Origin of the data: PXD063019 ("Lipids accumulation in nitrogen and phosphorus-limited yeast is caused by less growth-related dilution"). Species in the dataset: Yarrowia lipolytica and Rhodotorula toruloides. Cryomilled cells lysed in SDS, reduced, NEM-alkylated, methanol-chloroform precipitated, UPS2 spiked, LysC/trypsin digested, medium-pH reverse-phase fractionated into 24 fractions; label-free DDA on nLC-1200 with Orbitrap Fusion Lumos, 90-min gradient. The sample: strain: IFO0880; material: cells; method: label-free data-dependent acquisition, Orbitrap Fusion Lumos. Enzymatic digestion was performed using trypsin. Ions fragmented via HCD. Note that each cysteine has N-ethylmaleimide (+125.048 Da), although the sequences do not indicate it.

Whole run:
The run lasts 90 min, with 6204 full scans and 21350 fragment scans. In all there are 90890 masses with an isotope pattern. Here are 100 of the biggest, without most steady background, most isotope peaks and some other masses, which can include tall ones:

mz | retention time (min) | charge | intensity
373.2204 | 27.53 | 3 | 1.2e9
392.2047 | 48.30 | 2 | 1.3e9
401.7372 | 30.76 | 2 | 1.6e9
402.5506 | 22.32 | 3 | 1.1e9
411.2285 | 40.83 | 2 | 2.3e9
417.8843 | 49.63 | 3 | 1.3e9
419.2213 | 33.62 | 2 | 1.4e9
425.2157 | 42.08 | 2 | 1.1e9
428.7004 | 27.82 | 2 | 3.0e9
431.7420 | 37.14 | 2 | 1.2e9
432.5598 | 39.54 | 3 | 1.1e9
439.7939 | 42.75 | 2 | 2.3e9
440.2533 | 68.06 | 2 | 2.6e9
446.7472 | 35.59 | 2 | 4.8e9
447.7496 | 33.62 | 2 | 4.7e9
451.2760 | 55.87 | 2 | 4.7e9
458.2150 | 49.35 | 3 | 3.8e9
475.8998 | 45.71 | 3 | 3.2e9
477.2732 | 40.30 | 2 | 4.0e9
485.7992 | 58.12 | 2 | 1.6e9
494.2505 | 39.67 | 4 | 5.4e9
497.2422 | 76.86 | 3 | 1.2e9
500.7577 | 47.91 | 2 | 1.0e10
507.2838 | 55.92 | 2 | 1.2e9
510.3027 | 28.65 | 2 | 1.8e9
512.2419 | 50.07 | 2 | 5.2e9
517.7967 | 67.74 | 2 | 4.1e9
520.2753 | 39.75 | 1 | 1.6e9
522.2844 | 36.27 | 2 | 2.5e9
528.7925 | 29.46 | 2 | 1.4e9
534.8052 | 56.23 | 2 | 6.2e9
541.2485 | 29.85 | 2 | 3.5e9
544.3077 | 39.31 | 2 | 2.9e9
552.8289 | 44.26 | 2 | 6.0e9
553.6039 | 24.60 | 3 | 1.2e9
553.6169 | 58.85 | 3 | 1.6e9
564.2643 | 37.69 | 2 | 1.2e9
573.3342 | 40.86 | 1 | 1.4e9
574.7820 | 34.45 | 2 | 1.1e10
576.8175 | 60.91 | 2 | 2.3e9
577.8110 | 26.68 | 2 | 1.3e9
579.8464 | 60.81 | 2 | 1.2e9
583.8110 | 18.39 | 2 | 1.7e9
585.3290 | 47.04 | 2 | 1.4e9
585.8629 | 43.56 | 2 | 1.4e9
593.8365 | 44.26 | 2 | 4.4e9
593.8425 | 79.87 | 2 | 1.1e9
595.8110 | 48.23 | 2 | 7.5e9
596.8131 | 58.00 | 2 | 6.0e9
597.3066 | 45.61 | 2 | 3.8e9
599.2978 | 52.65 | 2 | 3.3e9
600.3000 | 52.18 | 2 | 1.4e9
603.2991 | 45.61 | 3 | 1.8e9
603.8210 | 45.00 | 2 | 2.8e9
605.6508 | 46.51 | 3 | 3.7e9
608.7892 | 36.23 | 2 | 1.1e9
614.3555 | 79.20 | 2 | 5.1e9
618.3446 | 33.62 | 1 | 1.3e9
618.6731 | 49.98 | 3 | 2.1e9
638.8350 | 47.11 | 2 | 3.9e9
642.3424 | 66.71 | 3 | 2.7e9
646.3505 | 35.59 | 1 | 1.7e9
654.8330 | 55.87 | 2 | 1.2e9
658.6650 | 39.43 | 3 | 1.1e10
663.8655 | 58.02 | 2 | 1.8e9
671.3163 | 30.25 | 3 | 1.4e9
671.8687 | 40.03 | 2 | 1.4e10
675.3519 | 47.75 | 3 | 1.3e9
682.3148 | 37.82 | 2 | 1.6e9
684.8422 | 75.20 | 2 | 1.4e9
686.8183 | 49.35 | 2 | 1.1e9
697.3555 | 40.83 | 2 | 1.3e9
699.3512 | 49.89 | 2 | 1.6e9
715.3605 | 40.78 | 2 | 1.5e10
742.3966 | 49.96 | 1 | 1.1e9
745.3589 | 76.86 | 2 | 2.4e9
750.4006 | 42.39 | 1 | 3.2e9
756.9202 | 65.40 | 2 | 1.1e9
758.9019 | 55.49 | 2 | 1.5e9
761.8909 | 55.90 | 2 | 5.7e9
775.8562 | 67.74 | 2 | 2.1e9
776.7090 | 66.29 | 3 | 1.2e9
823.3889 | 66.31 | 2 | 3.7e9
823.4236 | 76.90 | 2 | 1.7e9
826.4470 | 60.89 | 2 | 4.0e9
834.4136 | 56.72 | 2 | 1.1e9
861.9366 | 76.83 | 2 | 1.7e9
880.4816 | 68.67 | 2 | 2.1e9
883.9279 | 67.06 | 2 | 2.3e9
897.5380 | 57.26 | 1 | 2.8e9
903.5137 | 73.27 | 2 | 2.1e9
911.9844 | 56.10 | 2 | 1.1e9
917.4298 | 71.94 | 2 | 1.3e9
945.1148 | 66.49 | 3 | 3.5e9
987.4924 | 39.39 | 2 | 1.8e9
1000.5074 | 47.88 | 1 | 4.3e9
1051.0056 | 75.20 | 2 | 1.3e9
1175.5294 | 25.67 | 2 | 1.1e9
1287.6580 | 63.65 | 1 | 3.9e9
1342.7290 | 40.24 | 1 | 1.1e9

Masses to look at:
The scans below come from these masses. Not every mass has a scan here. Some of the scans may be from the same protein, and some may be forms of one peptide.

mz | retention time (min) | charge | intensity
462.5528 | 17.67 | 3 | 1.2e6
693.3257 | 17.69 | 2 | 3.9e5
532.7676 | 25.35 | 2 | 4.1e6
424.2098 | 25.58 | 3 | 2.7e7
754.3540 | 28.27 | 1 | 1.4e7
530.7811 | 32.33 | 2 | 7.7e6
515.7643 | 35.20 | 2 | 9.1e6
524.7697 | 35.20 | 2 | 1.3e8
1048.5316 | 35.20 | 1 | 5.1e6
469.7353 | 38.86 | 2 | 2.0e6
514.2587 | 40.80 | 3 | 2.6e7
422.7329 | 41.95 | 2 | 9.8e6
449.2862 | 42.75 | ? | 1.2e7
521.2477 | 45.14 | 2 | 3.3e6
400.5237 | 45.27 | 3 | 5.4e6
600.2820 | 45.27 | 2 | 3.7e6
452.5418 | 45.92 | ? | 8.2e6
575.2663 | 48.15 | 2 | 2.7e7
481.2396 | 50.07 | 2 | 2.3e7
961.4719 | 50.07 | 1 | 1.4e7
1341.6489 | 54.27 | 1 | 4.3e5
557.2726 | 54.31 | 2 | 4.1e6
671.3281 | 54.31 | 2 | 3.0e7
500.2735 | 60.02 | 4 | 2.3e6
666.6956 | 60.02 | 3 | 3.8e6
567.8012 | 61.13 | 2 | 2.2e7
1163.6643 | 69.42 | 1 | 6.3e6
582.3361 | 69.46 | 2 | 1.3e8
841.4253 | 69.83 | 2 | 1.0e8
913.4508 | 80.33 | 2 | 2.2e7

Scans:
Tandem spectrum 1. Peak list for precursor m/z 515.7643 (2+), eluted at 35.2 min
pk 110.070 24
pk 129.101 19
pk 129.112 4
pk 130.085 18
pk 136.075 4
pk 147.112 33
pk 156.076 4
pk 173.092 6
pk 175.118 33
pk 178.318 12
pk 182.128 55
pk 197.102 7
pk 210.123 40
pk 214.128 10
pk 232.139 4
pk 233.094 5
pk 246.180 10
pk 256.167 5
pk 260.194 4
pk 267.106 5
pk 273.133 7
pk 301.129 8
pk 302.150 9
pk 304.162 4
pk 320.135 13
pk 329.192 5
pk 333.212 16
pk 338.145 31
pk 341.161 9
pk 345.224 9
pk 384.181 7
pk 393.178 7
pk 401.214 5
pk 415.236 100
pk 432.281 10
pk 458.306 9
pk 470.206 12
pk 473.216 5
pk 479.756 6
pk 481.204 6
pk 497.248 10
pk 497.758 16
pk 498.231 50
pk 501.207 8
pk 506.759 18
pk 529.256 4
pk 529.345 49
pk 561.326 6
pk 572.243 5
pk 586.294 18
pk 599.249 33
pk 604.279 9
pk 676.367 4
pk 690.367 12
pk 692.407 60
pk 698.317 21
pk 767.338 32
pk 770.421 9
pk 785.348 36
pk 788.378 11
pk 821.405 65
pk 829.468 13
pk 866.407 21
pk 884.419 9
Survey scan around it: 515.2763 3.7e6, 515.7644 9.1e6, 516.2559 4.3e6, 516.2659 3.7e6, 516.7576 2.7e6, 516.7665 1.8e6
Fragment ions: 129.10 -> y1-H2O | 130.09 -> y1-NH3 | 147.11 -> y1 | 246.18 -> y2 | 333.21 -> y3 | 432.28 -> y4 | 470.21 -> b4 | 506.76 -> p-H2O++ | 561.33 -> y5 | 599.25 -> b5 | 698.32 -> b6 | 767.34 -> b7-H2O | 785.35 -> b7 | 866.41 -> b8-H2O | 884.42 -> b8
Candidates, best first: {"[Gln->pyro-Glu]-QVMQEVSVK": 0.65}
From: a variant or close relative of BY PROTMAP: gi|647394435|emb|CDR35664.1| RHTO0S01e04368g1_1 [Rhodosporidium toruloides] (FGENESH: predicted gene_10.164, A0A0K3CQJ6), if the peptide is right
Likely interfering peptide: AEHYAILGR/2 at m/z 515.28, with 175.12 -> y1 | 232.14 -> y2 | 338.15 -> b3 | 345.22 -> y3 | 458.31 -> y4 | 501.21 -> b4 | 529.35 -> y5 | 572.24 -> b5 | 692.41 -> y6 | 829.47 -> y7

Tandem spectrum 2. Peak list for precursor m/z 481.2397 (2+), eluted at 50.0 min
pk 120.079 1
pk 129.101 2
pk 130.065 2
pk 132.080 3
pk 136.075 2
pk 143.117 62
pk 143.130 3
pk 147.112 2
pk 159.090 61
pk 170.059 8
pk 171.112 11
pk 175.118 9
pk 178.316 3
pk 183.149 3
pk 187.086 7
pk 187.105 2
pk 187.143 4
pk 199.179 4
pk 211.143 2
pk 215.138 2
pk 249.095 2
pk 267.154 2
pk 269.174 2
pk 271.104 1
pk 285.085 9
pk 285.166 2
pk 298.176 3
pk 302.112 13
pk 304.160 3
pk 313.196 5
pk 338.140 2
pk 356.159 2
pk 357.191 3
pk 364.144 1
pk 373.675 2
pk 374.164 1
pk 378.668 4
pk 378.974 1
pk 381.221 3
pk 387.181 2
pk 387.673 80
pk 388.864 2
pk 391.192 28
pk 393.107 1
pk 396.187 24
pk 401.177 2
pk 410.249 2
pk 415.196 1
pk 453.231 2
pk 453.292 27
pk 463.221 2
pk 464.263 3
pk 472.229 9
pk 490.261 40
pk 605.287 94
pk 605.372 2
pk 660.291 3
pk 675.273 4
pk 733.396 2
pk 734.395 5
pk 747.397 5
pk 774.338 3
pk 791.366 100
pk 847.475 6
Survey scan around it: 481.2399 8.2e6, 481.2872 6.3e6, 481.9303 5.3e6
Fragment ions: 143.12 -> a2 | 159.09 -> immonium W | 171.11 -> b2 | 175.12 -> y1 | 302.11 -> int. WD | 304.16 -> y2 | 357.19 -> b3 | 374.16 -> y3-NH3 | 387.18 -> y6-H2O++ | 387.67 -> y6-NH3++ | 391.19 -> y3 | 396.19 -> y6++ | 401.18 -> int. WDV | 415.20 -> int. LWD | 472.23 -> p-H2O++ | 490.26 -> y4 | 605.29 -> y5 | 774.34 -> y6-NH3 | 791.37 -> y6
Candidates, best first: {"GLWDVSER": 0.99}
From: Ste24 endopeptidase (FGENESH: predicted gene_9.482, A0A0K3CLG8)

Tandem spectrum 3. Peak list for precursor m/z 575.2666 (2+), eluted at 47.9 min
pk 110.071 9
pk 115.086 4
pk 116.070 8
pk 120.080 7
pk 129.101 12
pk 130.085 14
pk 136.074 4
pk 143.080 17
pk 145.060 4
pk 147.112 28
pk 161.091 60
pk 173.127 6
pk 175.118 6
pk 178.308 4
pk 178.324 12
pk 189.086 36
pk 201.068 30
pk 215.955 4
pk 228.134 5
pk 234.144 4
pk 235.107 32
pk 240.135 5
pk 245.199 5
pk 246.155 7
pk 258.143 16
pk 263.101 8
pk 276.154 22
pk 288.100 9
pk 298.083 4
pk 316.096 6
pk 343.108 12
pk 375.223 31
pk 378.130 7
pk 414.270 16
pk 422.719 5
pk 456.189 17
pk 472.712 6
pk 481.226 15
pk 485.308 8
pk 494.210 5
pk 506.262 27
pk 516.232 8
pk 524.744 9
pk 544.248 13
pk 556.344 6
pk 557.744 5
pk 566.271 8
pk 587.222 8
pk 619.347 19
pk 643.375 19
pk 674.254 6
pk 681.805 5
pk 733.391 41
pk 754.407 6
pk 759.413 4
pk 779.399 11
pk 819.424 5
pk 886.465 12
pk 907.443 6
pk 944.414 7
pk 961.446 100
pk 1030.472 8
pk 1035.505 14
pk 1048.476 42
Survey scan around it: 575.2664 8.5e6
Fragment ions: 129.10 -> y1-H2O | 130.09 -> y1-NH3 | 147.11 -> y1 | 161.09 -> a2 | 189.09 -> b2 | 228.13 -> int. NL | 258.14 -> y2-H2O | 276.15 -> y2 | 288.10 -> int. SC-CO | 298.08 -> int. SC-H2O | 316.10 -> int. SC | 343.11 -> int. CN | 375.22 -> y3 | 456.19 -> int. CNL | 472.71 -> y7-NH3++ | 481.23 -> y7++ | 506.26 -> y4 | 516.23 -> y8-NH3++ | 524.74 -> y8++ | 619.35 -> y5 | 733.39 -> y6 | 944.41 -> y7-NH3 | 961.45 -> y7 | 1030.47 -> y8-H2O | 1048.48 -> y8
Candidates, best first: {"TSCNLMVEK": 0.99}
From: BY PROTMAP: gi|647394435|emb|CDR35664.1| RHTO0S01e04368g1_1 [Rhodosporidium toruloides] (FGENESH: predicted gene_10.164, A0A0K3CQJ6)

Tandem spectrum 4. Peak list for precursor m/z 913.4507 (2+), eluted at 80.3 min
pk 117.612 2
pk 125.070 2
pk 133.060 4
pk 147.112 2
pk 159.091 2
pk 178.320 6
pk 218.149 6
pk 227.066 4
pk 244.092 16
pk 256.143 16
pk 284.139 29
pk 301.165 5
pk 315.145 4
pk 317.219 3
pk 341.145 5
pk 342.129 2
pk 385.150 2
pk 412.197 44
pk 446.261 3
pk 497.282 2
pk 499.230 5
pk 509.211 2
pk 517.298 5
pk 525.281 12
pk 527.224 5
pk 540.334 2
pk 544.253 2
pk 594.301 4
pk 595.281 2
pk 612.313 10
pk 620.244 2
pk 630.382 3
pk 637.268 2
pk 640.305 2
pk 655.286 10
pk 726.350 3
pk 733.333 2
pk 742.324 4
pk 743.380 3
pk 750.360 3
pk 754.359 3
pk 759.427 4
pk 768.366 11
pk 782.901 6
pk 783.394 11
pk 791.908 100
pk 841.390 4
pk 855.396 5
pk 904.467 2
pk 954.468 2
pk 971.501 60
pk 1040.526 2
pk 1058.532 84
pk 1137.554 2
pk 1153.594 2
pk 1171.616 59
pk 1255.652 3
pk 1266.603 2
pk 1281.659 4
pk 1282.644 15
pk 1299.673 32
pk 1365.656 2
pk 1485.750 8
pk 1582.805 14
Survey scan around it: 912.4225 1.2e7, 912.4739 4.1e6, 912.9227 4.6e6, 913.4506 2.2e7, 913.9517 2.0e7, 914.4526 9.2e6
Fragment ions: 147.11 -> y1 | 159.09 -> immonium W | 218.15 -> y2 | 227.07 -> b2-NH3 | 244.09 -> b2 | 256.14 -> int. PW-CO | 284.14 -> int. PW | 315.15 -> int. WQ | 317.22 -> y3 | 341.15 -> b3 | 342.13 -> int. PDE | 412.20 -> int. QPW | 446.26 -> y4 | 499.23 -> a4 | 509.21 -> b4-H2O | 517.30 -> y5 | 525.28 -> int. PWQL | 527.22 -> b4 | 612.31 -> int. PWQLS | 630.38 -> y6 | 637.27 -> b5-H2O | 655.29 -> b5 | 743.38 -> y13++ | 750.36 -> b6-H2O | 759.43 -> y7 | 768.37 -> b6 | 782.90 -> y14-H2O++ | 783.39 -> y14-NH3++ | 791.91 -> y14++ | 855.40 -> b7 | 954.47 -> y9-NH3 | 971.50 -> y9 | 1040.53 -> y10-H2O | 1058.53 -> y10 | 1171.62 -> y11 | 1281.66 -> y12-H2O | 1282.64 -> y12-NH3 | 1299.67 -> y12 | 1485.75 -> y13 | 1582.81 -> y14
Candidates, best first: {"DQPWQLSPDELAEVAK": 0.99}
From: DM2 domain-containing protein (AAT19DRAFT_12734, A0A2T0ACH5)

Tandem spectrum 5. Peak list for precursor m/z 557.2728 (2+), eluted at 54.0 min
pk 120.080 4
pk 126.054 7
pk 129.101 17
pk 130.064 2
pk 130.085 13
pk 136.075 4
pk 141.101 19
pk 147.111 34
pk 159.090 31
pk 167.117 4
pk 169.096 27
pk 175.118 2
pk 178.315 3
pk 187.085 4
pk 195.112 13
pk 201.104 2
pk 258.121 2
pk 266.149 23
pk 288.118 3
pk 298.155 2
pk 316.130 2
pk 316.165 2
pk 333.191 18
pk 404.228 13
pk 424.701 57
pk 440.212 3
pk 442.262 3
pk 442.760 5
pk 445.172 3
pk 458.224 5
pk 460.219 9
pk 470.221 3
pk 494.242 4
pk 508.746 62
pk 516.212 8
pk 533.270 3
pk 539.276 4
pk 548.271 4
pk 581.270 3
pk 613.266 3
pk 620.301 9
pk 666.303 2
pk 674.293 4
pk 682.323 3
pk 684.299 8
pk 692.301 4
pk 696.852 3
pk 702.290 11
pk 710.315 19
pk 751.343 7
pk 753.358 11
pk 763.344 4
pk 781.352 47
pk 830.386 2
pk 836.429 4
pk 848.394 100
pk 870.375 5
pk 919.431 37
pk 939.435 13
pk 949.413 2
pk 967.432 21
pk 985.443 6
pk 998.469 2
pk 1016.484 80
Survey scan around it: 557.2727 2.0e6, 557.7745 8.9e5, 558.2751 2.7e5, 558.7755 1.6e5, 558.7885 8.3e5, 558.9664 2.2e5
Fragment ions: 129.10 -> y1-H2O | 130.09 -> y1-NH3 | 141.10 -> int. PA-CO | 147.11 -> y1 | 159.09 -> immonium W | 167.12 -> a2 | 169.10 -> int. PA | 195.11 -> b2 | 258.12 -> int. AW | 266.15 -> b3 | 288.12 -> int. SEA | 316.13 -> int. PMS | 316.17 -> y2-NH3 | 333.19 -> y2 | 404.23 -> y3 | 424.70 -> y7++ | 445.17 -> int. PMSE | 460.22 -> y8++ | 494.24 -> b5 | 508.75 -> y9++ | 516.21 -> int. PMSEA | 533.27 -> y4 | 548.27 -> p-H2O++ | 581.27 -> b6 | 613.27 -> int. PAPMSE | 620.30 -> y5 | 682.32 -> a7 | 692.30 -> b7-H2O | 702.29 -> int. PMSEAW | 710.32 -> b7 | 751.34 -> y6 | 753.36 -> a8 | 763.34 -> b8-H2O | 781.35 -> b8 | 830.39 -> y7-H2O | 848.39 -> y7 | 919.43 -> y8 | 939.44 -> a9 | 949.41 -> b9-H2O | 967.43 -> b9 | 998.47 -> y9-H2O | 1016.48 -> y9
Candidates, best first: {"PPAPMSEAWK": 0.99}
From: Capsular associated protein (FGENESH: predicted gene_6.352, A0A0K3CCT8)

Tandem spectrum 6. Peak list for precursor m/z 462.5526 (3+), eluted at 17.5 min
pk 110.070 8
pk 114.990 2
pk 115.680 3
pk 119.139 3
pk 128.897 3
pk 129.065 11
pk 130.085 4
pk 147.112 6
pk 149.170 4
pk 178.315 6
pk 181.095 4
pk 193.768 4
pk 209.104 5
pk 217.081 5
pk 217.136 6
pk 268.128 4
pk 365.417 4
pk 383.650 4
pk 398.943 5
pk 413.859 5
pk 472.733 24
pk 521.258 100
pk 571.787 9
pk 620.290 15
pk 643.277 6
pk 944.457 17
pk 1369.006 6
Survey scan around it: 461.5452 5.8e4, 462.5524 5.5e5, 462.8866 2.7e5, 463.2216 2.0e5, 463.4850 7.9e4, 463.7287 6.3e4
Fragment ions: 110.07 -> immonium H | 129.07 -> b2 | 130.09 -> y1-NH3 | 147.11 -> y1 | 217.08 -> int. DT | 472.73 -> y9++ | 521.26 -> y10++ | 571.79 -> y11++ | 620.29 -> y12-H2O++ | 944.46 -> y9
Candidates, best first: {"GADTPPGHGSSFQK": 0.90}
From: Capsular associated protein (FGENESH: predicted gene_6.352, A0A0K3CCT8)

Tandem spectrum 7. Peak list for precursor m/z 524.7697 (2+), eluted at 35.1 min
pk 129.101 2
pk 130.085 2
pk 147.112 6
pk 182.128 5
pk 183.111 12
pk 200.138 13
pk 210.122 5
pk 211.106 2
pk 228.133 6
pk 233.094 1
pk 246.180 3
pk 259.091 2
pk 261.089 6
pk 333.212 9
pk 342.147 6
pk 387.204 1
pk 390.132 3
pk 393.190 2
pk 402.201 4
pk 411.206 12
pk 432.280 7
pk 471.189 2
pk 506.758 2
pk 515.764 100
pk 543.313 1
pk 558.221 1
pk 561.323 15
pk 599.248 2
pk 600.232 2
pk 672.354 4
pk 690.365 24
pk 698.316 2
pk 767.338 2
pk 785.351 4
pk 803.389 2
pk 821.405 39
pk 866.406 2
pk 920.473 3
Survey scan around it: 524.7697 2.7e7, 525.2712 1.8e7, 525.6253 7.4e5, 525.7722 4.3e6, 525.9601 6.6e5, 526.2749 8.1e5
Fragment ions: 129.10 -> y1-H2O | 130.09 -> y1-NH3 | 147.11 -> y1 | 200.14 -> a2 | 210.12 -> b2-H2O | 211.11 -> b2-NH3 | 228.13 -> b2 | 233.09 -> int. ME-CO | 246.18 -> y2 | 259.09 -> int. EE | 261.09 -> int. ME | 333.21 -> y3 | 342.15 -> b3-NH3 | 390.13 -> int. MEE | 402.20 -> y7-H2O++ | 411.21 -> y7++ | 432.28 -> y4 | 471.19 -> b4-NH3 | 515.76 -> p-H2O++ | 543.31 -> y5-H2O | 561.32 -> y5 | 599.25 -> b5-H2O | 600.23 -> b5-NH3 | 672.35 -> y6-H2O | 690.37 -> y6 | 698.32 -> b6-H2O | 785.35 -> b7-H2O | 803.39 -> y7-H2O | 821.41 -> y7 | 920.47 -> y8
Candidates, best first: {"QVMEEVSVK": 0.99}
From: BY PROTMAP: gi|647394435|emb|CDR35664.1| RHTO0S01e04368g1_1 [Rhodosporidium toruloides] (FGENESH: predicted gene_10.164, A0A0K3CQJ6)

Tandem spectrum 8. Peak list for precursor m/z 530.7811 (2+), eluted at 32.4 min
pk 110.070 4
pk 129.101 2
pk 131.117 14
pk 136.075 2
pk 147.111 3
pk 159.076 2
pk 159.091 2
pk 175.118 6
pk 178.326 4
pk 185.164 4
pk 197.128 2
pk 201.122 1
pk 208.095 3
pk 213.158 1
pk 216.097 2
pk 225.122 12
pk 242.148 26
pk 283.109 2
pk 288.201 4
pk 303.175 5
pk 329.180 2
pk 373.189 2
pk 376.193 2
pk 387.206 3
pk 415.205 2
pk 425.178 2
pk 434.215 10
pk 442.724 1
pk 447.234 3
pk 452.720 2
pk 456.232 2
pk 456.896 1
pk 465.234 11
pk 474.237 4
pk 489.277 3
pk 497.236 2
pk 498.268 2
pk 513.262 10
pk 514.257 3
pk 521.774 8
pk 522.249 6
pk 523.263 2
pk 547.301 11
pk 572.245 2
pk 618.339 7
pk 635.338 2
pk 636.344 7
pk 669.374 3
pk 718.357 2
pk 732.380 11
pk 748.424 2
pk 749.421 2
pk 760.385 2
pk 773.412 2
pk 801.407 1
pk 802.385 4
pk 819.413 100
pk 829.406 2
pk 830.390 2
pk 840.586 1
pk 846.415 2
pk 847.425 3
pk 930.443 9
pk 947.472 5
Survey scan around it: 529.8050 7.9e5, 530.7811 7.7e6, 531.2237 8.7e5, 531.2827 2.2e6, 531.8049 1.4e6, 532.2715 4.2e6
Fragment ions: 175.12 -> y1 | 216.10 -> int. QS | 225.12 -> b2-NH3 | 242.15 -> b2 | 303.18 -> y2 | 329.18 -> b3 | 373.19 -> int. LMQ | 434.22 -> y3 | 465.23 -> y8-H2O++ | 474.24 -> y8++ | 497.24 -> b5-NH3 | 514.26 -> b5 | 521.77 -> p-H2O++ | 547.30 -> y4 | 618.34 -> y5 | 732.38 -> y6 | 801.41 -> y7-H2O | 802.39 -> y7-NH3 | 819.41 -> y7 | 930.44 -> y8-NH3 | 947.47 -> y8
Candidates, best first: {"LQSNALMQR": 0.99}
From: BY PROTMAP: gi|647398297|emb|CDR42071.1| RHTO0S06e09450g1_1 [Rhodosporidium toruloides] (FGENESH: predicted gene_3.560, A0A0K3CBI4)

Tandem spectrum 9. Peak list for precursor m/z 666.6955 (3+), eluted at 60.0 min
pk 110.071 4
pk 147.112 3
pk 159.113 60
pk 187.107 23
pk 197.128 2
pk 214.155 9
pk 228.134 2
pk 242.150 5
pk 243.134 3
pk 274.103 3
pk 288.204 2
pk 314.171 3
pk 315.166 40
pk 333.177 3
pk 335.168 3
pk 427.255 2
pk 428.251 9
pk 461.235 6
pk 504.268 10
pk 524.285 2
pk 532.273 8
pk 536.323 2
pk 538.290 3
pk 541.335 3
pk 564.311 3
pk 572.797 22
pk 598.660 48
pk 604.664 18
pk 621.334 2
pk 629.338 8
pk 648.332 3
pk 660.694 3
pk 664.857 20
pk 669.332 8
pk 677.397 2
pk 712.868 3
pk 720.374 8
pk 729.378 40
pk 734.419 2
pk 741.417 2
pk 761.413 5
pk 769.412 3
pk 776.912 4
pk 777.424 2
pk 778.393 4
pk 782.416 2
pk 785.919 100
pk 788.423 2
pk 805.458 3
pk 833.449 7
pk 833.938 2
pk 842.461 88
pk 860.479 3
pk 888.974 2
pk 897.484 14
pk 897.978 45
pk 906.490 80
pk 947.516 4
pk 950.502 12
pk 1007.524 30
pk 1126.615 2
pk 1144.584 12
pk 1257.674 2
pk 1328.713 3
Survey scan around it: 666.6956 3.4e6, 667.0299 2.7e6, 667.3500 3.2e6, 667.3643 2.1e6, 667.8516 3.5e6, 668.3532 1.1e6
Fragment ions: 110.07 -> immonium H | 147.11 -> y1 | 159.11 -> a2 | 187.11 -> b2 | 214.16 -> int. QI-CO | 228.13 -> int. VQ | 242.15 -> int. QI | 243.13 -> int. LE | 314.17 -> int. LEA | 315.17 -> b3 | 333.18 -> y3 | 335.17 -> y7++ | 427.26 -> int. ILEA | 428.25 -> b4 | 461.24 -> y5 | 504.27 -> y11++ | 532.27 -> y6 | 541.34 -> b5 | 564.31 -> b11-H2O++ | 572.80 -> y12++ | 604.66 -> y18+++ | 629.34 -> y13++ | 660.69 -> p-H2O+++ | 664.86 -> y14++ | 669.33 -> y7 | 720.37 -> y15-H2O++ | 729.38 -> y15++ | 741.42 -> b7 | 776.91 -> y16-H2O++ | 782.42 -> y8 | 785.92 -> y16++ | 842.46 -> y17++ | 897.48 -> y18-H2O++ | 897.98 -> y18-NH3++ | 906.49 -> y18++ | 947.52 -> y19-NH3++ | 950.50 -> y10 | 1007.52 -> y11 | 1144.58 -> y12 | 1257.67 -> y13 | 1328.71 -> y14
Candidates, best first: {"SVQILEALHGPALHAGAGEK": 0.99}
From: BY PROTMAP: gi|647394435|emb|CDR35664.1| RHTO0S01e04368g1_1 [Rhodosporidium toruloides] (FGENESH: predicted gene_10.164, A0A0K3CQJ6)
Likely interfering peptide: TGDLSVLSSADIR/2 at m/z 667.35, with 274.10 -> b3 | 288.20 -> y2 | 648.33 -> y6 | 761.41 -> y7 | 860.48 -> y8

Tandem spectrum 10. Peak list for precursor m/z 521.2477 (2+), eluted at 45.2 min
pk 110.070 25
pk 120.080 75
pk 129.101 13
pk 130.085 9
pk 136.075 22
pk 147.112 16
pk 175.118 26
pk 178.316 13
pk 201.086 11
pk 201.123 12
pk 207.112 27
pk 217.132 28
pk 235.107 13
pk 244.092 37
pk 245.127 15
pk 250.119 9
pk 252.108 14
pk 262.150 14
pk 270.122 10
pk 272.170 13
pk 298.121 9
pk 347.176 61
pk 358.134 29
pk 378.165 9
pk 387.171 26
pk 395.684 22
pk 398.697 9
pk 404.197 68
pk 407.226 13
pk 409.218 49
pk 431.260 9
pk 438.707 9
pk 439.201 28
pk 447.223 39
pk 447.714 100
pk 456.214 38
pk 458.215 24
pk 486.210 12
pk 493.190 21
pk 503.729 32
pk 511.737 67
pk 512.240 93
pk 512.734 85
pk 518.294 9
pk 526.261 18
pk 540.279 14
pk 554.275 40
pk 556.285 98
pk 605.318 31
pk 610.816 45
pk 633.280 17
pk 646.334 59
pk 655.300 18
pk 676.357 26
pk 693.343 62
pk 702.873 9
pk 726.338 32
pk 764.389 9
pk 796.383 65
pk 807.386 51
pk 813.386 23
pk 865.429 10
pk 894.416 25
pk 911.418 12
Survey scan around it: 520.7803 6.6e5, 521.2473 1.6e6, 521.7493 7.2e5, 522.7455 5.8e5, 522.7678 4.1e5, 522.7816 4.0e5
Fragment ions: 110.07 -> immonium H | 120.08 -> immonium F | 175.12 -> y1 | 207.11 -> a2 | 235.11 -> b2 | 252.11 -> int. NH | 262.15 -> y2 | 347.18 -> y5++ | 395.68 -> y6-NH3++ | 404.20 -> y6++ | 409.22 -> y3 | 438.71 -> y7-H2O++ | 439.20 -> y7-NH3++ | 447.71 -> y7++ | 458.22 -> a4 | 486.21 -> b4 | 512.24 -> p-H2O++ | 512.73 -> p-NH3++ | 556.29 -> y4 | 633.28 -> b5 | 693.34 -> y5 | 807.39 -> y6 | 894.42 -> y7
Candidates, best first: {"FSNHFFSR": 0.99}
From: Putative Ser/Thr protein kinase (FGENESH: predicted gene_1.661, A0A0K3C8K2)

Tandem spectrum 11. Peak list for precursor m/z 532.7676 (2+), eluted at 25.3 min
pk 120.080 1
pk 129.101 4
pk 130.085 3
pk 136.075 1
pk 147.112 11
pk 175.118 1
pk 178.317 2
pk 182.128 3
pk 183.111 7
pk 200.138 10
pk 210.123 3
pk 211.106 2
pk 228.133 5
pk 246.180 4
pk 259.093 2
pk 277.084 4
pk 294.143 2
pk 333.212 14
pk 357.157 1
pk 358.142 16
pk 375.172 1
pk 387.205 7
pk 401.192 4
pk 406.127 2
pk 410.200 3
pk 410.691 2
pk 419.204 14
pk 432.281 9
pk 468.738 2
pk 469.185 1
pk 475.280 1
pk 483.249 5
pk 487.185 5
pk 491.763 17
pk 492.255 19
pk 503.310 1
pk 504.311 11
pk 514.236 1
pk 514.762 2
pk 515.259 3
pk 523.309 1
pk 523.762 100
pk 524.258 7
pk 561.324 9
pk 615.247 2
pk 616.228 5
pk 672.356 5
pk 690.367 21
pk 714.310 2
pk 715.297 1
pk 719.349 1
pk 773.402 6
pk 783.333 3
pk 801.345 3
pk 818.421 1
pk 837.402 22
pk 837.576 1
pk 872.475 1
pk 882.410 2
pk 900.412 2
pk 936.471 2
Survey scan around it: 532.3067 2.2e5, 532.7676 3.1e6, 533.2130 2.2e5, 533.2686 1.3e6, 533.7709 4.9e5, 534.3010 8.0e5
Relative to scan 7, this peptide measures about 16.00 Da heavier. Recurring here: that scan's b2, y1, y2, y3, y4, y5 and y6. Shifted by that mass, divided by the ion's charge: that scan's y7 to 837.40, y7++ to 419.20, y8 to 936.47.
Fragment ions: 129.10 -> y1-H2O | 130.09 -> y1-NH3 | 147.11 -> y1 | 200.14 -> a2 | 210.12 -> b2-H2O | 211.11 -> b2-NH3 | 228.13 -> b2 | 246.18 -> y2 | 259.09 -> int. EE | 277.08 -> int. M[Oxidation]E | 333.21 -> y3 | 357.16 -> b3-H2O | 358.14 -> b3-NH3 | 375.17 -> b3 | 387.21 -> y7-CH4SO++ | 406.13 -> int. M[Oxidation]EE | 410.20 -> y7-H2O++ | 410.69 -> y7-NH3++ | 419.20 -> y7++ | 432.28 -> y4 | 468.74 -> y8++ | 487.19 -> b4-NH3 | 523.76 -> p-H2O++ | 524.26 -> p-NH3++ | 561.32 -> y5 | 615.25 -> b5-H2O | 616.23 -> b5-NH3 | 672.36 -> y6-H2O | 690.37 -> y6 | 714.31 -> b6-H2O | 715.30 -> b6-NH3 | 773.40 -> y7-CH4SO | 801.35 -> b7-H2O | 837.40 -> y7 | 872.48 -> y8-CH4SO | 900.41 -> b8-H2O | 936.47 -> y8
Candidates, best first: {"QVM[Oxidation]EEVSVK": 0.99}
From: BY PROTMAP: gi|647394435|emb|CDR35664.1| RHTO0S01e04368g1_1 [Rhodosporidium toruloides] (FGENESH: predicted gene_10.164, A0A0K3CQJ6)

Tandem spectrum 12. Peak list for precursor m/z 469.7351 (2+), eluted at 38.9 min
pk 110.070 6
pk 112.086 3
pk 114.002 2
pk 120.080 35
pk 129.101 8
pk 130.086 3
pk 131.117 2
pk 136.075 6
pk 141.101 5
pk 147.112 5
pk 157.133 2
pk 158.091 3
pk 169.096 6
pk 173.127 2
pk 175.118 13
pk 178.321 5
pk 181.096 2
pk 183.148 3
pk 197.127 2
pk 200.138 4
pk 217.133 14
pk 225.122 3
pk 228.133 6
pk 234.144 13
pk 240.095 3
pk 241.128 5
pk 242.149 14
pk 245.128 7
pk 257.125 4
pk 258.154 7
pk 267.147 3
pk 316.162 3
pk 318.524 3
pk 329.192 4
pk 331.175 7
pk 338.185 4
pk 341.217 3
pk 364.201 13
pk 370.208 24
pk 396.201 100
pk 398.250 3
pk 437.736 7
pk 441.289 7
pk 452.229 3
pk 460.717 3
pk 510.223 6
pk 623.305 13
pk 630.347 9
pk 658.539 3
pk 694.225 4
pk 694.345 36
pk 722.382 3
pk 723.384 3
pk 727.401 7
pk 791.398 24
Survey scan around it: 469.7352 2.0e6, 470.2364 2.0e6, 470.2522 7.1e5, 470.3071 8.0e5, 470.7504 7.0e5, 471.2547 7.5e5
Fragment ions: 120.08 -> immonium F | 129.10 -> y1-H2O | 130.09 -> y1-NH3 | 141.10 -> int. PA-CO | 147.11 -> y1 | 169.10 -> int. PA | 217.13 -> a2 | 234.14 -> y2 | 245.13 -> b2 | 316.16 -> b3 | 364.20 -> y7-CH4SO++ | 396.20 -> y7++ | 437.74 -> p-CH4SO++ | 510.22 -> y4 | 623.31 -> y5 | 630.35 -> y6-CH4SO | 694.35 -> y6 | 727.40 -> y7-CH4SO | 791.40 -> y7
Candidates, best first: {"FPALM[Oxidation]ESK": 0.99}
From: Capsular associated protein (FGENESH: predicted gene_6.352, A0A0K3CCT8)

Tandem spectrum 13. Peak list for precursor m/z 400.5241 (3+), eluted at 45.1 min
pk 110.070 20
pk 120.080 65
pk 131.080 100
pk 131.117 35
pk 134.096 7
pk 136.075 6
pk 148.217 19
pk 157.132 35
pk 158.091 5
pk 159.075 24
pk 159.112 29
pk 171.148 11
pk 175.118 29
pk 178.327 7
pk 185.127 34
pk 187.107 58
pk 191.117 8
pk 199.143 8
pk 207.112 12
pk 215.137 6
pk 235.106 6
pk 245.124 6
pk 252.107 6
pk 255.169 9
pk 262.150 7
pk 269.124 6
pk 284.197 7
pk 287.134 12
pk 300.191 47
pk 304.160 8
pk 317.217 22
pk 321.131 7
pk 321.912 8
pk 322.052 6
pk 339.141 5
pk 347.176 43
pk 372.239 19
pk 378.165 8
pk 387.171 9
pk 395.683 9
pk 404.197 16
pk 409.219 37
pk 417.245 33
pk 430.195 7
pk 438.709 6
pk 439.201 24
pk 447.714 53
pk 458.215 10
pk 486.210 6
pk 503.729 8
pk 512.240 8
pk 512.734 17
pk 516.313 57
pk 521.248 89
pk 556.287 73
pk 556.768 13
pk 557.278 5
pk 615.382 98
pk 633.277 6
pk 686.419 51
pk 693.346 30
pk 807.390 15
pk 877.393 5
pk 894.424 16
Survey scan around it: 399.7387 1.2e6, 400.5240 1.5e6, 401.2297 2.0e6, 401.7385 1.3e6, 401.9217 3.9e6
Relative to scan 10, the neutral mass is about 158.07 Da heavier. The peaks in common include scan 10's y3, y4, y5, y5++, y6, y6++, y7 and y7++.
Fragment ions: 110.07 -> immonium H | 120.08 -> immonium F | 131.08 -> a2 | 158.09 -> y1-NH3 | 159.08 -> b2 | 175.12 -> y1 | 207.11 -> int. FS-CO | 235.11 -> int. FS | 245.12 -> y2-NH3 | 252.11 -> int. NH | 262.15 -> y2 | 321.13 -> int. SNH-H2O | 339.14 -> int. SNH | 347.18 -> y5++ | 387.17 -> b7-H2O++ | 395.68 -> y6-NH3++ | 404.20 -> y6++ | 409.22 -> y3 | 438.71 -> y7-H2O++ | 439.20 -> y7-NH3++ | 447.71 -> y7++ | 486.21 -> int. FSNH | 512.24 -> y8-H2O++ | 512.73 -> y8-NH3++ | 521.25 -> y8++ | 556.29 -> y4 | 556.77 -> y9++ | 693.35 -> y5 | 807.39 -> y6 | 877.39 -> y7-NH3 | 894.42 -> y7
Candidates, best first: {"SAFSNHFFSR": 0.99}
From: Putative Ser/Thr protein kinase (FGENESH: predicted gene_1.661, A0A0K3C8K2)

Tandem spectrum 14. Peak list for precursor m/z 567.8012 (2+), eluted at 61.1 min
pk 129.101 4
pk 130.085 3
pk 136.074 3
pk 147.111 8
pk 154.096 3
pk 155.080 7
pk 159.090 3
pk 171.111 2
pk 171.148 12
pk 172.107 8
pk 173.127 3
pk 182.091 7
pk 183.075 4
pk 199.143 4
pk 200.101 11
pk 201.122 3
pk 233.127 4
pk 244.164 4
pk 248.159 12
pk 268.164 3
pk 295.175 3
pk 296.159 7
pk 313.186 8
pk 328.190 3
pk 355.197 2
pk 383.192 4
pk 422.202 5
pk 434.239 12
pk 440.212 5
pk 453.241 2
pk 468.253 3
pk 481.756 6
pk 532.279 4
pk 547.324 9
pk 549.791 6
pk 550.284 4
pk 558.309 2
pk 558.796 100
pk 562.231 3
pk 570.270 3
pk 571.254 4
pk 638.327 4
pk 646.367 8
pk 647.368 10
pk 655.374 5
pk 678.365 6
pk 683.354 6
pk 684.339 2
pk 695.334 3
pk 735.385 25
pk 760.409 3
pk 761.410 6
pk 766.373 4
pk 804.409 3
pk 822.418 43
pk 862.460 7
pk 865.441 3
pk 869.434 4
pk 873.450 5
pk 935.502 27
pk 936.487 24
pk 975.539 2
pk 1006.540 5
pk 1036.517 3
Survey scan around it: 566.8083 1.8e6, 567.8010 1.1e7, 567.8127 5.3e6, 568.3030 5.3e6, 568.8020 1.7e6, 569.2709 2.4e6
Fragment ions: 129.10 -> y1-H2O | 130.09 -> y1-NH3 | 147.11 -> y1 | 159.09 -> immonium W | 172.11 -> a2 | 173.13 -> int. LS-CO | 182.09 -> b2-H2O | 183.08 -> b2-NH3 | 200.10 -> b2 | 201.12 -> int. LS | 248.16 -> y2 | 295.18 -> b3-H2O | 296.16 -> b3-NH3 | 313.19 -> b3 | 383.19 -> b4-NH3 | 434.24 -> y3 | 440.21 -> b5-NH3 | 468.25 -> y8++ | 547.32 -> y4 | 558.80 -> p-H2O++ | 570.27 -> b6-H2O | 571.25 -> b6-NH3 | 678.37 -> y5 | 683.35 -> b7-H2O | 684.34 -> b7-NH3 | 735.39 -> y6 | 804.41 -> y7-H2O | 822.42 -> y7 | 869.43 -> b8-H2O | 935.50 -> y8 | 1006.54 -> y9
Candidates, best first: {"QALSGMLWTK": 0.99}
From: RHTO0S09e05226g1_1 (RHTO0S_09e05226g, A0A061B9F3)

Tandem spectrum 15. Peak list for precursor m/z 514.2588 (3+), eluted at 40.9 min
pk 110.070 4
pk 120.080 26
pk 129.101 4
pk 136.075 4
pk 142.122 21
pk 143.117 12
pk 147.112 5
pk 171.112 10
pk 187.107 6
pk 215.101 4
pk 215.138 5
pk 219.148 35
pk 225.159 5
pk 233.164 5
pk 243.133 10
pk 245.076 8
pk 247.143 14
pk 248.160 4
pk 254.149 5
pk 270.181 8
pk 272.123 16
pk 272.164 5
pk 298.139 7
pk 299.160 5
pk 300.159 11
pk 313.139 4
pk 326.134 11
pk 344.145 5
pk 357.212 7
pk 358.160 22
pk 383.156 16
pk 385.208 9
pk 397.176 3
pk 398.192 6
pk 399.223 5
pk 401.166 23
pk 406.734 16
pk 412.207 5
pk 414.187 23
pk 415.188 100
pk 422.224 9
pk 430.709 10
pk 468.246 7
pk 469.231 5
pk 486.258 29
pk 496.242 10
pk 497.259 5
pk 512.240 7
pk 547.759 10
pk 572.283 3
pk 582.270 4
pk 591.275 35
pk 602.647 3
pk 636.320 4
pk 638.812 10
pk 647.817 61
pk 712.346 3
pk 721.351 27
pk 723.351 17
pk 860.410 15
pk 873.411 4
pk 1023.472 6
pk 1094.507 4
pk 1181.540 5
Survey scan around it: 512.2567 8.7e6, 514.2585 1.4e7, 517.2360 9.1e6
Fragment ions: 110.07 -> immonium H | 120.08 -> immonium F | 129.10 -> y1-H2O | 136.08 -> immonium Y | 147.11 -> y1 | 187.11 -> int. SV | 215.10 -> int. VD | 219.15 -> a2 | 247.14 -> b2 | 248.16 -> y2 | 422.22 -> y4 | 430.71 -> y8++ | 512.24 -> y9++ | 547.76 -> y10++ | 582.27 -> y11-H2O++ | 591.28 -> y11++ | 636.32 -> y6 | 638.81 -> y12-H2O++ | 647.82 -> y12++ | 712.35 -> y13-H2O++ | 721.35 -> y13++ | 723.35 -> y7 | 860.41 -> y8 | 1023.47 -> y9 | 1094.51 -> y10 | 1181.54 -> y11
Candidates, best first: {"VFLSAYHSVDSSTK": 0.99}
From: CID domain-containing protein (AAT19DRAFT_16246, A0A2T0A661)

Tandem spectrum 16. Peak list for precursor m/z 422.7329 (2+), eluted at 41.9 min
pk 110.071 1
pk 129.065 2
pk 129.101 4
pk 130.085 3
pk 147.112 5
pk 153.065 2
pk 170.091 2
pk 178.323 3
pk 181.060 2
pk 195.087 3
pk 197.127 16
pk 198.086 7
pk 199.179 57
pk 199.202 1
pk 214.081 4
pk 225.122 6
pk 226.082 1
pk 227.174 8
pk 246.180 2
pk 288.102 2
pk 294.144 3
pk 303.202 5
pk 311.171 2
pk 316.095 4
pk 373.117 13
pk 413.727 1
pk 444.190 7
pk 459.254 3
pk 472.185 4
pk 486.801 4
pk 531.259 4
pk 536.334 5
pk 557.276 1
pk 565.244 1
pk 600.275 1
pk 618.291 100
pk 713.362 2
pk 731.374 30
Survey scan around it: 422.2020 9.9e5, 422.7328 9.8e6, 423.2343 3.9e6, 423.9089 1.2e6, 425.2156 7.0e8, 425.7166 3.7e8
Fragment ions: 129.10 -> y1-H2O | 130.09 -> y1-NH3 | 147.11 -> y1 | 199.18 -> a2 | 227.17 -> b2 | 246.18 -> y2 | 288.10 -> int. SC-CO | 303.20 -> y3 | 316.10 -> int. SC | 373.12 -> int. SCG | 413.73 -> p-H2O++ | 472.19 -> int. SCGV | 531.26 -> y4 | 600.28 -> y5-H2O | 618.29 -> y5 | 713.36 -> y6-H2O | 731.37 -> y6
Candidates, best first: {"LISCGVK": 0.99}
From: BY PROTMAP: gi|647394435|emb|CDR35664.1| RHTO0S01e04368g1_1 [Rhodosporidium toruloides] (FGENESH: predicted gene_10.164, A0A0K3CQJ6)

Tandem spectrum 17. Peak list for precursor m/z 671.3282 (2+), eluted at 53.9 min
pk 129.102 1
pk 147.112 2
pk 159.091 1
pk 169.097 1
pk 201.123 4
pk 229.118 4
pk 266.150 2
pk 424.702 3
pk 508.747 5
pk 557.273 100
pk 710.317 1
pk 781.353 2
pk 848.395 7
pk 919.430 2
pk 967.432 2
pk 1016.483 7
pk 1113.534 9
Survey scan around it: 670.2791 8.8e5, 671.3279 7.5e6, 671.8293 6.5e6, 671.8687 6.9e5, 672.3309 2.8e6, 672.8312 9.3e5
Against scan 5, the neutral mass is about 228.11 Da heavier. The two peak together, so the shorter may have broken off the longer in the ion source. Recurring here: that scan's y1, y7, y7++, y8, y9 and y9++.
Fragment ions: 129.10 -> y1-H2O | 147.11 -> y1 | 159.09 -> immonium W | 169.10 -> int. PA | 201.12 -> a2 | 229.12 -> b2 | 266.15 -> int. PPA | 424.70 -> y7++ | 508.75 -> y9++ | 557.27 -> y10++ | 848.40 -> y7 | 919.43 -> y8 | 1016.48 -> y9 | 1113.53 -> y10
Candidates, best first: {"VEPPAPMSEAWK": 0.90}
From: Capsular associated protein (FGENESH: predicted gene_6.352, A0A0K3CCT8)

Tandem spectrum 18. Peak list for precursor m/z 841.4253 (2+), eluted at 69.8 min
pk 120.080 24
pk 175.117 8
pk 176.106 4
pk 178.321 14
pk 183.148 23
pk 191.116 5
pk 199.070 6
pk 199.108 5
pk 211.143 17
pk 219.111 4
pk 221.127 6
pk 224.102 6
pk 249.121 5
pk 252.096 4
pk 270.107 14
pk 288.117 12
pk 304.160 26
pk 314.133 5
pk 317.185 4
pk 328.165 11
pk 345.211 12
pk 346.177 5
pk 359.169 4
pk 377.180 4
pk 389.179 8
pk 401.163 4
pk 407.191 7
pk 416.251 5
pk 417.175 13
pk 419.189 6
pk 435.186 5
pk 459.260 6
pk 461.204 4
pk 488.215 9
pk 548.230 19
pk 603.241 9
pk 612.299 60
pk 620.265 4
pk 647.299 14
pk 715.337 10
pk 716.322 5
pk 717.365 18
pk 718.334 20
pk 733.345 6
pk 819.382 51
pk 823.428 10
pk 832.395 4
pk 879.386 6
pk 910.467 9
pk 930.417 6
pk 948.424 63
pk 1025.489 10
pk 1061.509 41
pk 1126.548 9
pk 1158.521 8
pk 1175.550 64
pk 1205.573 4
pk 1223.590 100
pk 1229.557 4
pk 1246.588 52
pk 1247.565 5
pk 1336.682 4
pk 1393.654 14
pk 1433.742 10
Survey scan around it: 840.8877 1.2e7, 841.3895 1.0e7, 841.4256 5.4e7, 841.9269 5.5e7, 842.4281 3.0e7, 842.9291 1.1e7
Fragment ions: 120.08 -> immonium F | 221.13 -> a2 | 249.12 -> b2 | 314.13 -> int. PTD | 328.17 -> b3-H2O | 345.21 -> y3 | 346.18 -> b3 | 401.16 -> int. PTDS | 416.25 -> y4 | 459.26 -> b4 | 612.30 -> y11++ | 717.37 -> y13++ | 823.43 -> y7 | 910.47 -> y8 | 1025.49 -> y9 | 1126.55 -> y10 | 1205.57 -> y11-H2O | 1223.59 -> y11 | 1336.68 -> y12 | 1433.74 -> y13
Candidates, best first: {"FTPLPTDSPFYAPTK": 0.99}
From: Ste24 endopeptidase (FGENESH: predicted gene_9.482, A0A0K3CLG8)
Likely interfering peptide: ESAFANLETAVEDER/2 at m/z 840.89, with 175.12 -> y1 | 288.12 -> b3 | 304.16 -> y2 | 419.19 -> y3 | 435.19 -> b4 | 548.23 -> y4 | 620.27 -> b6 | 647.30 -> y5 | 718.33 -> y6 | 733.35 -> b7 | 819.38 -> y7 | 948.42 -> y8 | 1061.51 -> y9 | 1175.55 -> y10 | 1246.59 -> y11 | 1393.65 -> y12

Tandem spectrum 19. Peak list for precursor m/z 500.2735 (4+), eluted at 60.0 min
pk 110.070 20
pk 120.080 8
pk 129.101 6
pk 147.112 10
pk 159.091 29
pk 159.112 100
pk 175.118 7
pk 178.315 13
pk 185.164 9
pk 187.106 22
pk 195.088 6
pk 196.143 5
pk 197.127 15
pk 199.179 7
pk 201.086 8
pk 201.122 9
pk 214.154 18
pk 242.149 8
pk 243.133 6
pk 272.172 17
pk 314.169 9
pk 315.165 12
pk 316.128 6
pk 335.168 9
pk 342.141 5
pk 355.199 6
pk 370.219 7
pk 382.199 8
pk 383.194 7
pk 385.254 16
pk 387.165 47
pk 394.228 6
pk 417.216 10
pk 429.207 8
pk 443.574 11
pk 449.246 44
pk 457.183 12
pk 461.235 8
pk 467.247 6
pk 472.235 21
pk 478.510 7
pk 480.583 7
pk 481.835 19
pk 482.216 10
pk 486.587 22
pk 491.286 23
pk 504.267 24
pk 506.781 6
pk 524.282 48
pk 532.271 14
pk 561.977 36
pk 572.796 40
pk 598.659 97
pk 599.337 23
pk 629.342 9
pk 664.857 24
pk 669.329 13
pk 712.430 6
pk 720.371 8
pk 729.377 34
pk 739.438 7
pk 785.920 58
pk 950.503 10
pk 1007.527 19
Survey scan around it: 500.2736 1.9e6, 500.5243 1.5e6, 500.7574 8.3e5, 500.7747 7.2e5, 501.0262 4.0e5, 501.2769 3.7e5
The same neutral mass as scan 9, at another charge and at about the same time. Recurring here: scan 9's y10, y11, y11++, y12++, y13++, y14++, y15++ and y16++.
Fragment ions: 110.07 -> immonium H | 129.10 -> y1-H2O | 147.11 -> y1 | 159.11 -> a2 | 187.11 -> b2 | 195.09 -> int. HG | 201.09 -> int. EA | 214.15 -> int. QI-CO | 242.15 -> int. QI | 243.13 -> int. LE | 314.17 -> int. LEA | 315.17 -> b3 | 335.17 -> y7++ | 382.20 -> y12+++ | 383.19 -> y8-NH3++ | 443.57 -> y14+++ | 461.24 -> y5 | 467.25 -> y10-NH3++ | 486.59 -> y15+++ | 504.27 -> y11++ | 524.28 -> y16+++ | 532.27 -> y6 | 561.98 -> y17+++ | 572.80 -> y12++ | 629.34 -> y13++ | 664.86 -> y14++ | 669.33 -> y7 | 720.37 -> y15-H2O++ | 729.38 -> y15++ | 785.92 -> y16++ | 950.50 -> y10 | 1007.53 -> y11
Candidates, best first: {"SVQILEALHGPALHAGAGEK": 0.99}
From: BY PROTMAP: gi|647394435|emb|CDR35664.1| RHTO0S01e04368g1_1 [Rhodosporidium toruloides] (FGENESH: predicted gene_10.164, A0A0K3CQJ6)

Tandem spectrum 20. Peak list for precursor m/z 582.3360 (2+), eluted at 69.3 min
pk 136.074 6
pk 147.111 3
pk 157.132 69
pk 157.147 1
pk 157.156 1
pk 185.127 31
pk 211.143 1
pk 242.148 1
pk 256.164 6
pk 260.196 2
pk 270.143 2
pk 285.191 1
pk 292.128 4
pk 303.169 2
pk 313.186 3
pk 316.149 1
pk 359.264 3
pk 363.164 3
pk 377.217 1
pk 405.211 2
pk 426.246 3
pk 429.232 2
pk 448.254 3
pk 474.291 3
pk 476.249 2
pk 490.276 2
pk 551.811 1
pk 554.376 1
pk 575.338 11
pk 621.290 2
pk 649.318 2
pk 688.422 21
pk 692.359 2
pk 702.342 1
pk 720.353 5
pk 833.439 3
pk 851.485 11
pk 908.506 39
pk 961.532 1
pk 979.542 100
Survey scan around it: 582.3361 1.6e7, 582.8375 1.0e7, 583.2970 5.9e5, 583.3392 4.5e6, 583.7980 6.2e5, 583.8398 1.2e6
Fragment ions: 136.07 -> immonium Y | 147.11 -> y1 | 157.13 -> a2 | 185.13 -> b2 | 242.15 -> int. IAG | 256.16 -> b3 | 260.20 -> y2 | 285.19 -> a4 | 292.13 -> int. AGY | 313.19 -> b4 | 316.15 -> int. TDV | 359.26 -> y3 | 405.21 -> int. IAGY | 426.25 -> y7++ | 429.23 -> int. LTDV | 448.25 -> a5 | 474.29 -> y4 | 476.25 -> b5 | 490.28 -> y9++ | 575.34 -> y5 | 688.42 -> y6 | 851.49 -> y7 | 908.51 -> y8 | 961.53 -> y9-H2O | 979.54 -> y9
Candidates, best first: {"AIAGYLTDVIK": 0.99}
From: BY PROTMAP: gi|647398297|emb|CDR42071.1| RHTO0S06e09450g1_1 [Rhodosporidium toruloides] (FGENESH: predicted gene_3.560, A0A0K3CBI4)

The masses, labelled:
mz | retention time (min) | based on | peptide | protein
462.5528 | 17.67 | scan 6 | GADTPPGHGSSFQK | Capsular associated protein (A0A0K3CCT8)
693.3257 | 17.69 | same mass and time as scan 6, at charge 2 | GADTPPGHGSSFQK | Capsular associated protein (A0A0K3CCT8)
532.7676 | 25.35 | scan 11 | QVM[Oxidation]EEVSVK | BY PROTMAP: gi|647394435|emb|CDR35664.1| RHTO0S01e04368g1_1 [Rhodosporidium toruloides] (A0A0K3CQJ6)
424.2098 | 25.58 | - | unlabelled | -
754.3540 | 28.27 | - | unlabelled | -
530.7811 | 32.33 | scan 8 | LQSNALMQR | BY PROTMAP: gi|647398297|emb|CDR42071.1| RHTO0S06e09450g1_1 [Rhodosporidium toruloides] (A0A0K3CBI4)
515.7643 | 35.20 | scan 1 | [Gln->pyro-Glu]-QVMQEVSVK (uncertain) | a variant or close relative of BY PROTMAP: gi|647394435|emb|CDR35664.1| RHTO0S01e04368g1_1 [Rhodosporidium toruloides] (A0A0K3CQJ6), if the peptide is right
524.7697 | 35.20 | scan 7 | QVMEEVSVK | BY PROTMAP: gi|647394435|emb|CDR35664.1| RHTO0S01e04368g1_1 [Rhodosporidium toruloides] (A0A0K3CQJ6)
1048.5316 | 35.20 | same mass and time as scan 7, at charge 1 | QVMEEVSVK | BY PROTMAP: gi|647394435|emb|CDR35664.1| RHTO0S01e04368g1_1 [Rhodosporidium toruloides] (A0A0K3CQJ6)
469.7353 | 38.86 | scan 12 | FPALM[Oxidation]ESK | Capsular associated protein (A0A0K3CCT8)
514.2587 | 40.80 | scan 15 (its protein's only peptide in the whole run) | VFLSAYHSVDSSTK | CID domain-containing protein (A0A2T0A661) (rests on one peptide)
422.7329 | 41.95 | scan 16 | LISCGVK | BY PROTMAP: gi|647394435|emb|CDR35664.1| RHTO0S01e04368g1_1 [Rhodosporidium toruloides] (A0A0K3CQJ6)
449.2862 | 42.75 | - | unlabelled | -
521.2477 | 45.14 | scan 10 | FSNHFFSR | Putative Ser/Thr protein kinase (A0A0K3C8K2)
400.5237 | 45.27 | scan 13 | SAFSNHFFSR | Putative Ser/Thr protein kinase (A0A0K3C8K2)
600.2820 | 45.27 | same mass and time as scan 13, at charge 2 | SAFSNHFFSR | Putative Ser/Thr protein kinase (A0A0K3C8K2)
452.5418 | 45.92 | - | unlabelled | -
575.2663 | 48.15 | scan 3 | TSCNLMVEK | BY PROTMAP: gi|647394435|emb|CDR35664.1| RHTO0S01e04368g1_1 [Rhodosporidium toruloides] (A0A0K3CQJ6)
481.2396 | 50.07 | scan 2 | GLWDVSER | Ste24 endopeptidase (A0A0K3CLG8)
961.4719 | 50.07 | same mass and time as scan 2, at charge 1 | GLWDVSER | Ste24 endopeptidase (A0A0K3CLG8)
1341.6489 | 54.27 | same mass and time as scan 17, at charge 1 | VEPPAPMSEAWK | Capsular associated protein (A0A0K3CCT8)
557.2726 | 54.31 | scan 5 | PPAPMSEAWK | Capsular associated protein (A0A0K3CCT8)
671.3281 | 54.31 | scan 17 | VEPPAPMSEAWK | Capsular associated protein (A0A0K3CCT8)
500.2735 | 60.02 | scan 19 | SVQILEALHGPALHAGAGEK | BY PROTMAP: gi|647394435|emb|CDR35664.1| RHTO0S01e04368g1_1 [Rhodosporidium toruloides] (A0A0K3CQJ6)
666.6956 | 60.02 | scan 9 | SVQILEALHGPALHAGAGEK | BY PROTMAP: gi|647394435|emb|CDR35664.1| RHTO0S01e04368g1_1 [Rhodosporidium toruloides] (A0A0K3CQJ6)
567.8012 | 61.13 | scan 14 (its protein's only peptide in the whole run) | QALSGMLWTK | RHTO0S09e05226g1_1 (A0A061B9F3) (rests on one peptide)
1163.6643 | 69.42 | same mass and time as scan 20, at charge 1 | AIAGYLTDVIK | BY PROTMAP: gi|647398297|emb|CDR42071.1| RHTO0S06e09450g1_1 [Rhodosporidium toruloides] (A0A0K3CBI4)
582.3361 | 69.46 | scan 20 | AIAGYLTDVIK | BY PROTMAP: gi|647398297|emb|CDR42071.1| RHTO0S06e09450g1_1 [Rhodosporidium toruloides] (A0A0K3CBI4)
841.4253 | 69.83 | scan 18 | FTPLPTDSPFYAPTK | Ste24 endopeptidase (A0A0K3CLG8)
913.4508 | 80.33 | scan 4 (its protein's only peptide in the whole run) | DQPWQLSPDELAEVAK | DM2 domain-containing protein (A0A2T0ACH5) (rests on one peptide)

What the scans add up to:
- Scans 2 and 18: 2 peptides of Ste24 endopeptidase (FGENESH: predicted gene_9.482, A0A0K3CLG8). These scans cover residues 123-130 and 268-282 of its 510 residues.
- Scans 3, 7, 9, 11, 16 and 19: 4 peptides of BY PROTMAP: gi|647394435|emb|CDR35664.1| RHTO0S01e04368g1_1 [Rhodosporidium toruloides] (FGENESH: predicted gene_10.164, A0A0K3CQJ6). These scans cover residues 179-198, 644-650, 696-704 and 752-760 of its 839 residues. Scan 1 may belong here too.
- Scans 5, 6, 12 and 17: 4 peptides of Capsular associated protein (FGENESH: predicted gene_6.352, A0A0K3CCT8). These scans cover residues 511-524, 590-601 and 617-624 of its 755 residues.
- Scans 8 and 20: 2 peptides of BY PROTMAP: gi|647398297|emb|CDR42071.1| RHTO0S06e09450g1_1 [Rhodosporidium toruloides] (FGENESH: predicted gene_3.560, A0A0K3CBI4). These scans cover residues 66-74 and 453-463 of its 866 residues.
- Scans 10 and 13: 2 peptides of Putative Ser/Thr protein kinase (FGENESH: predicted gene_1.661, A0A0K3C8K2). These scans cover residues 983-992 of its 1393 residues.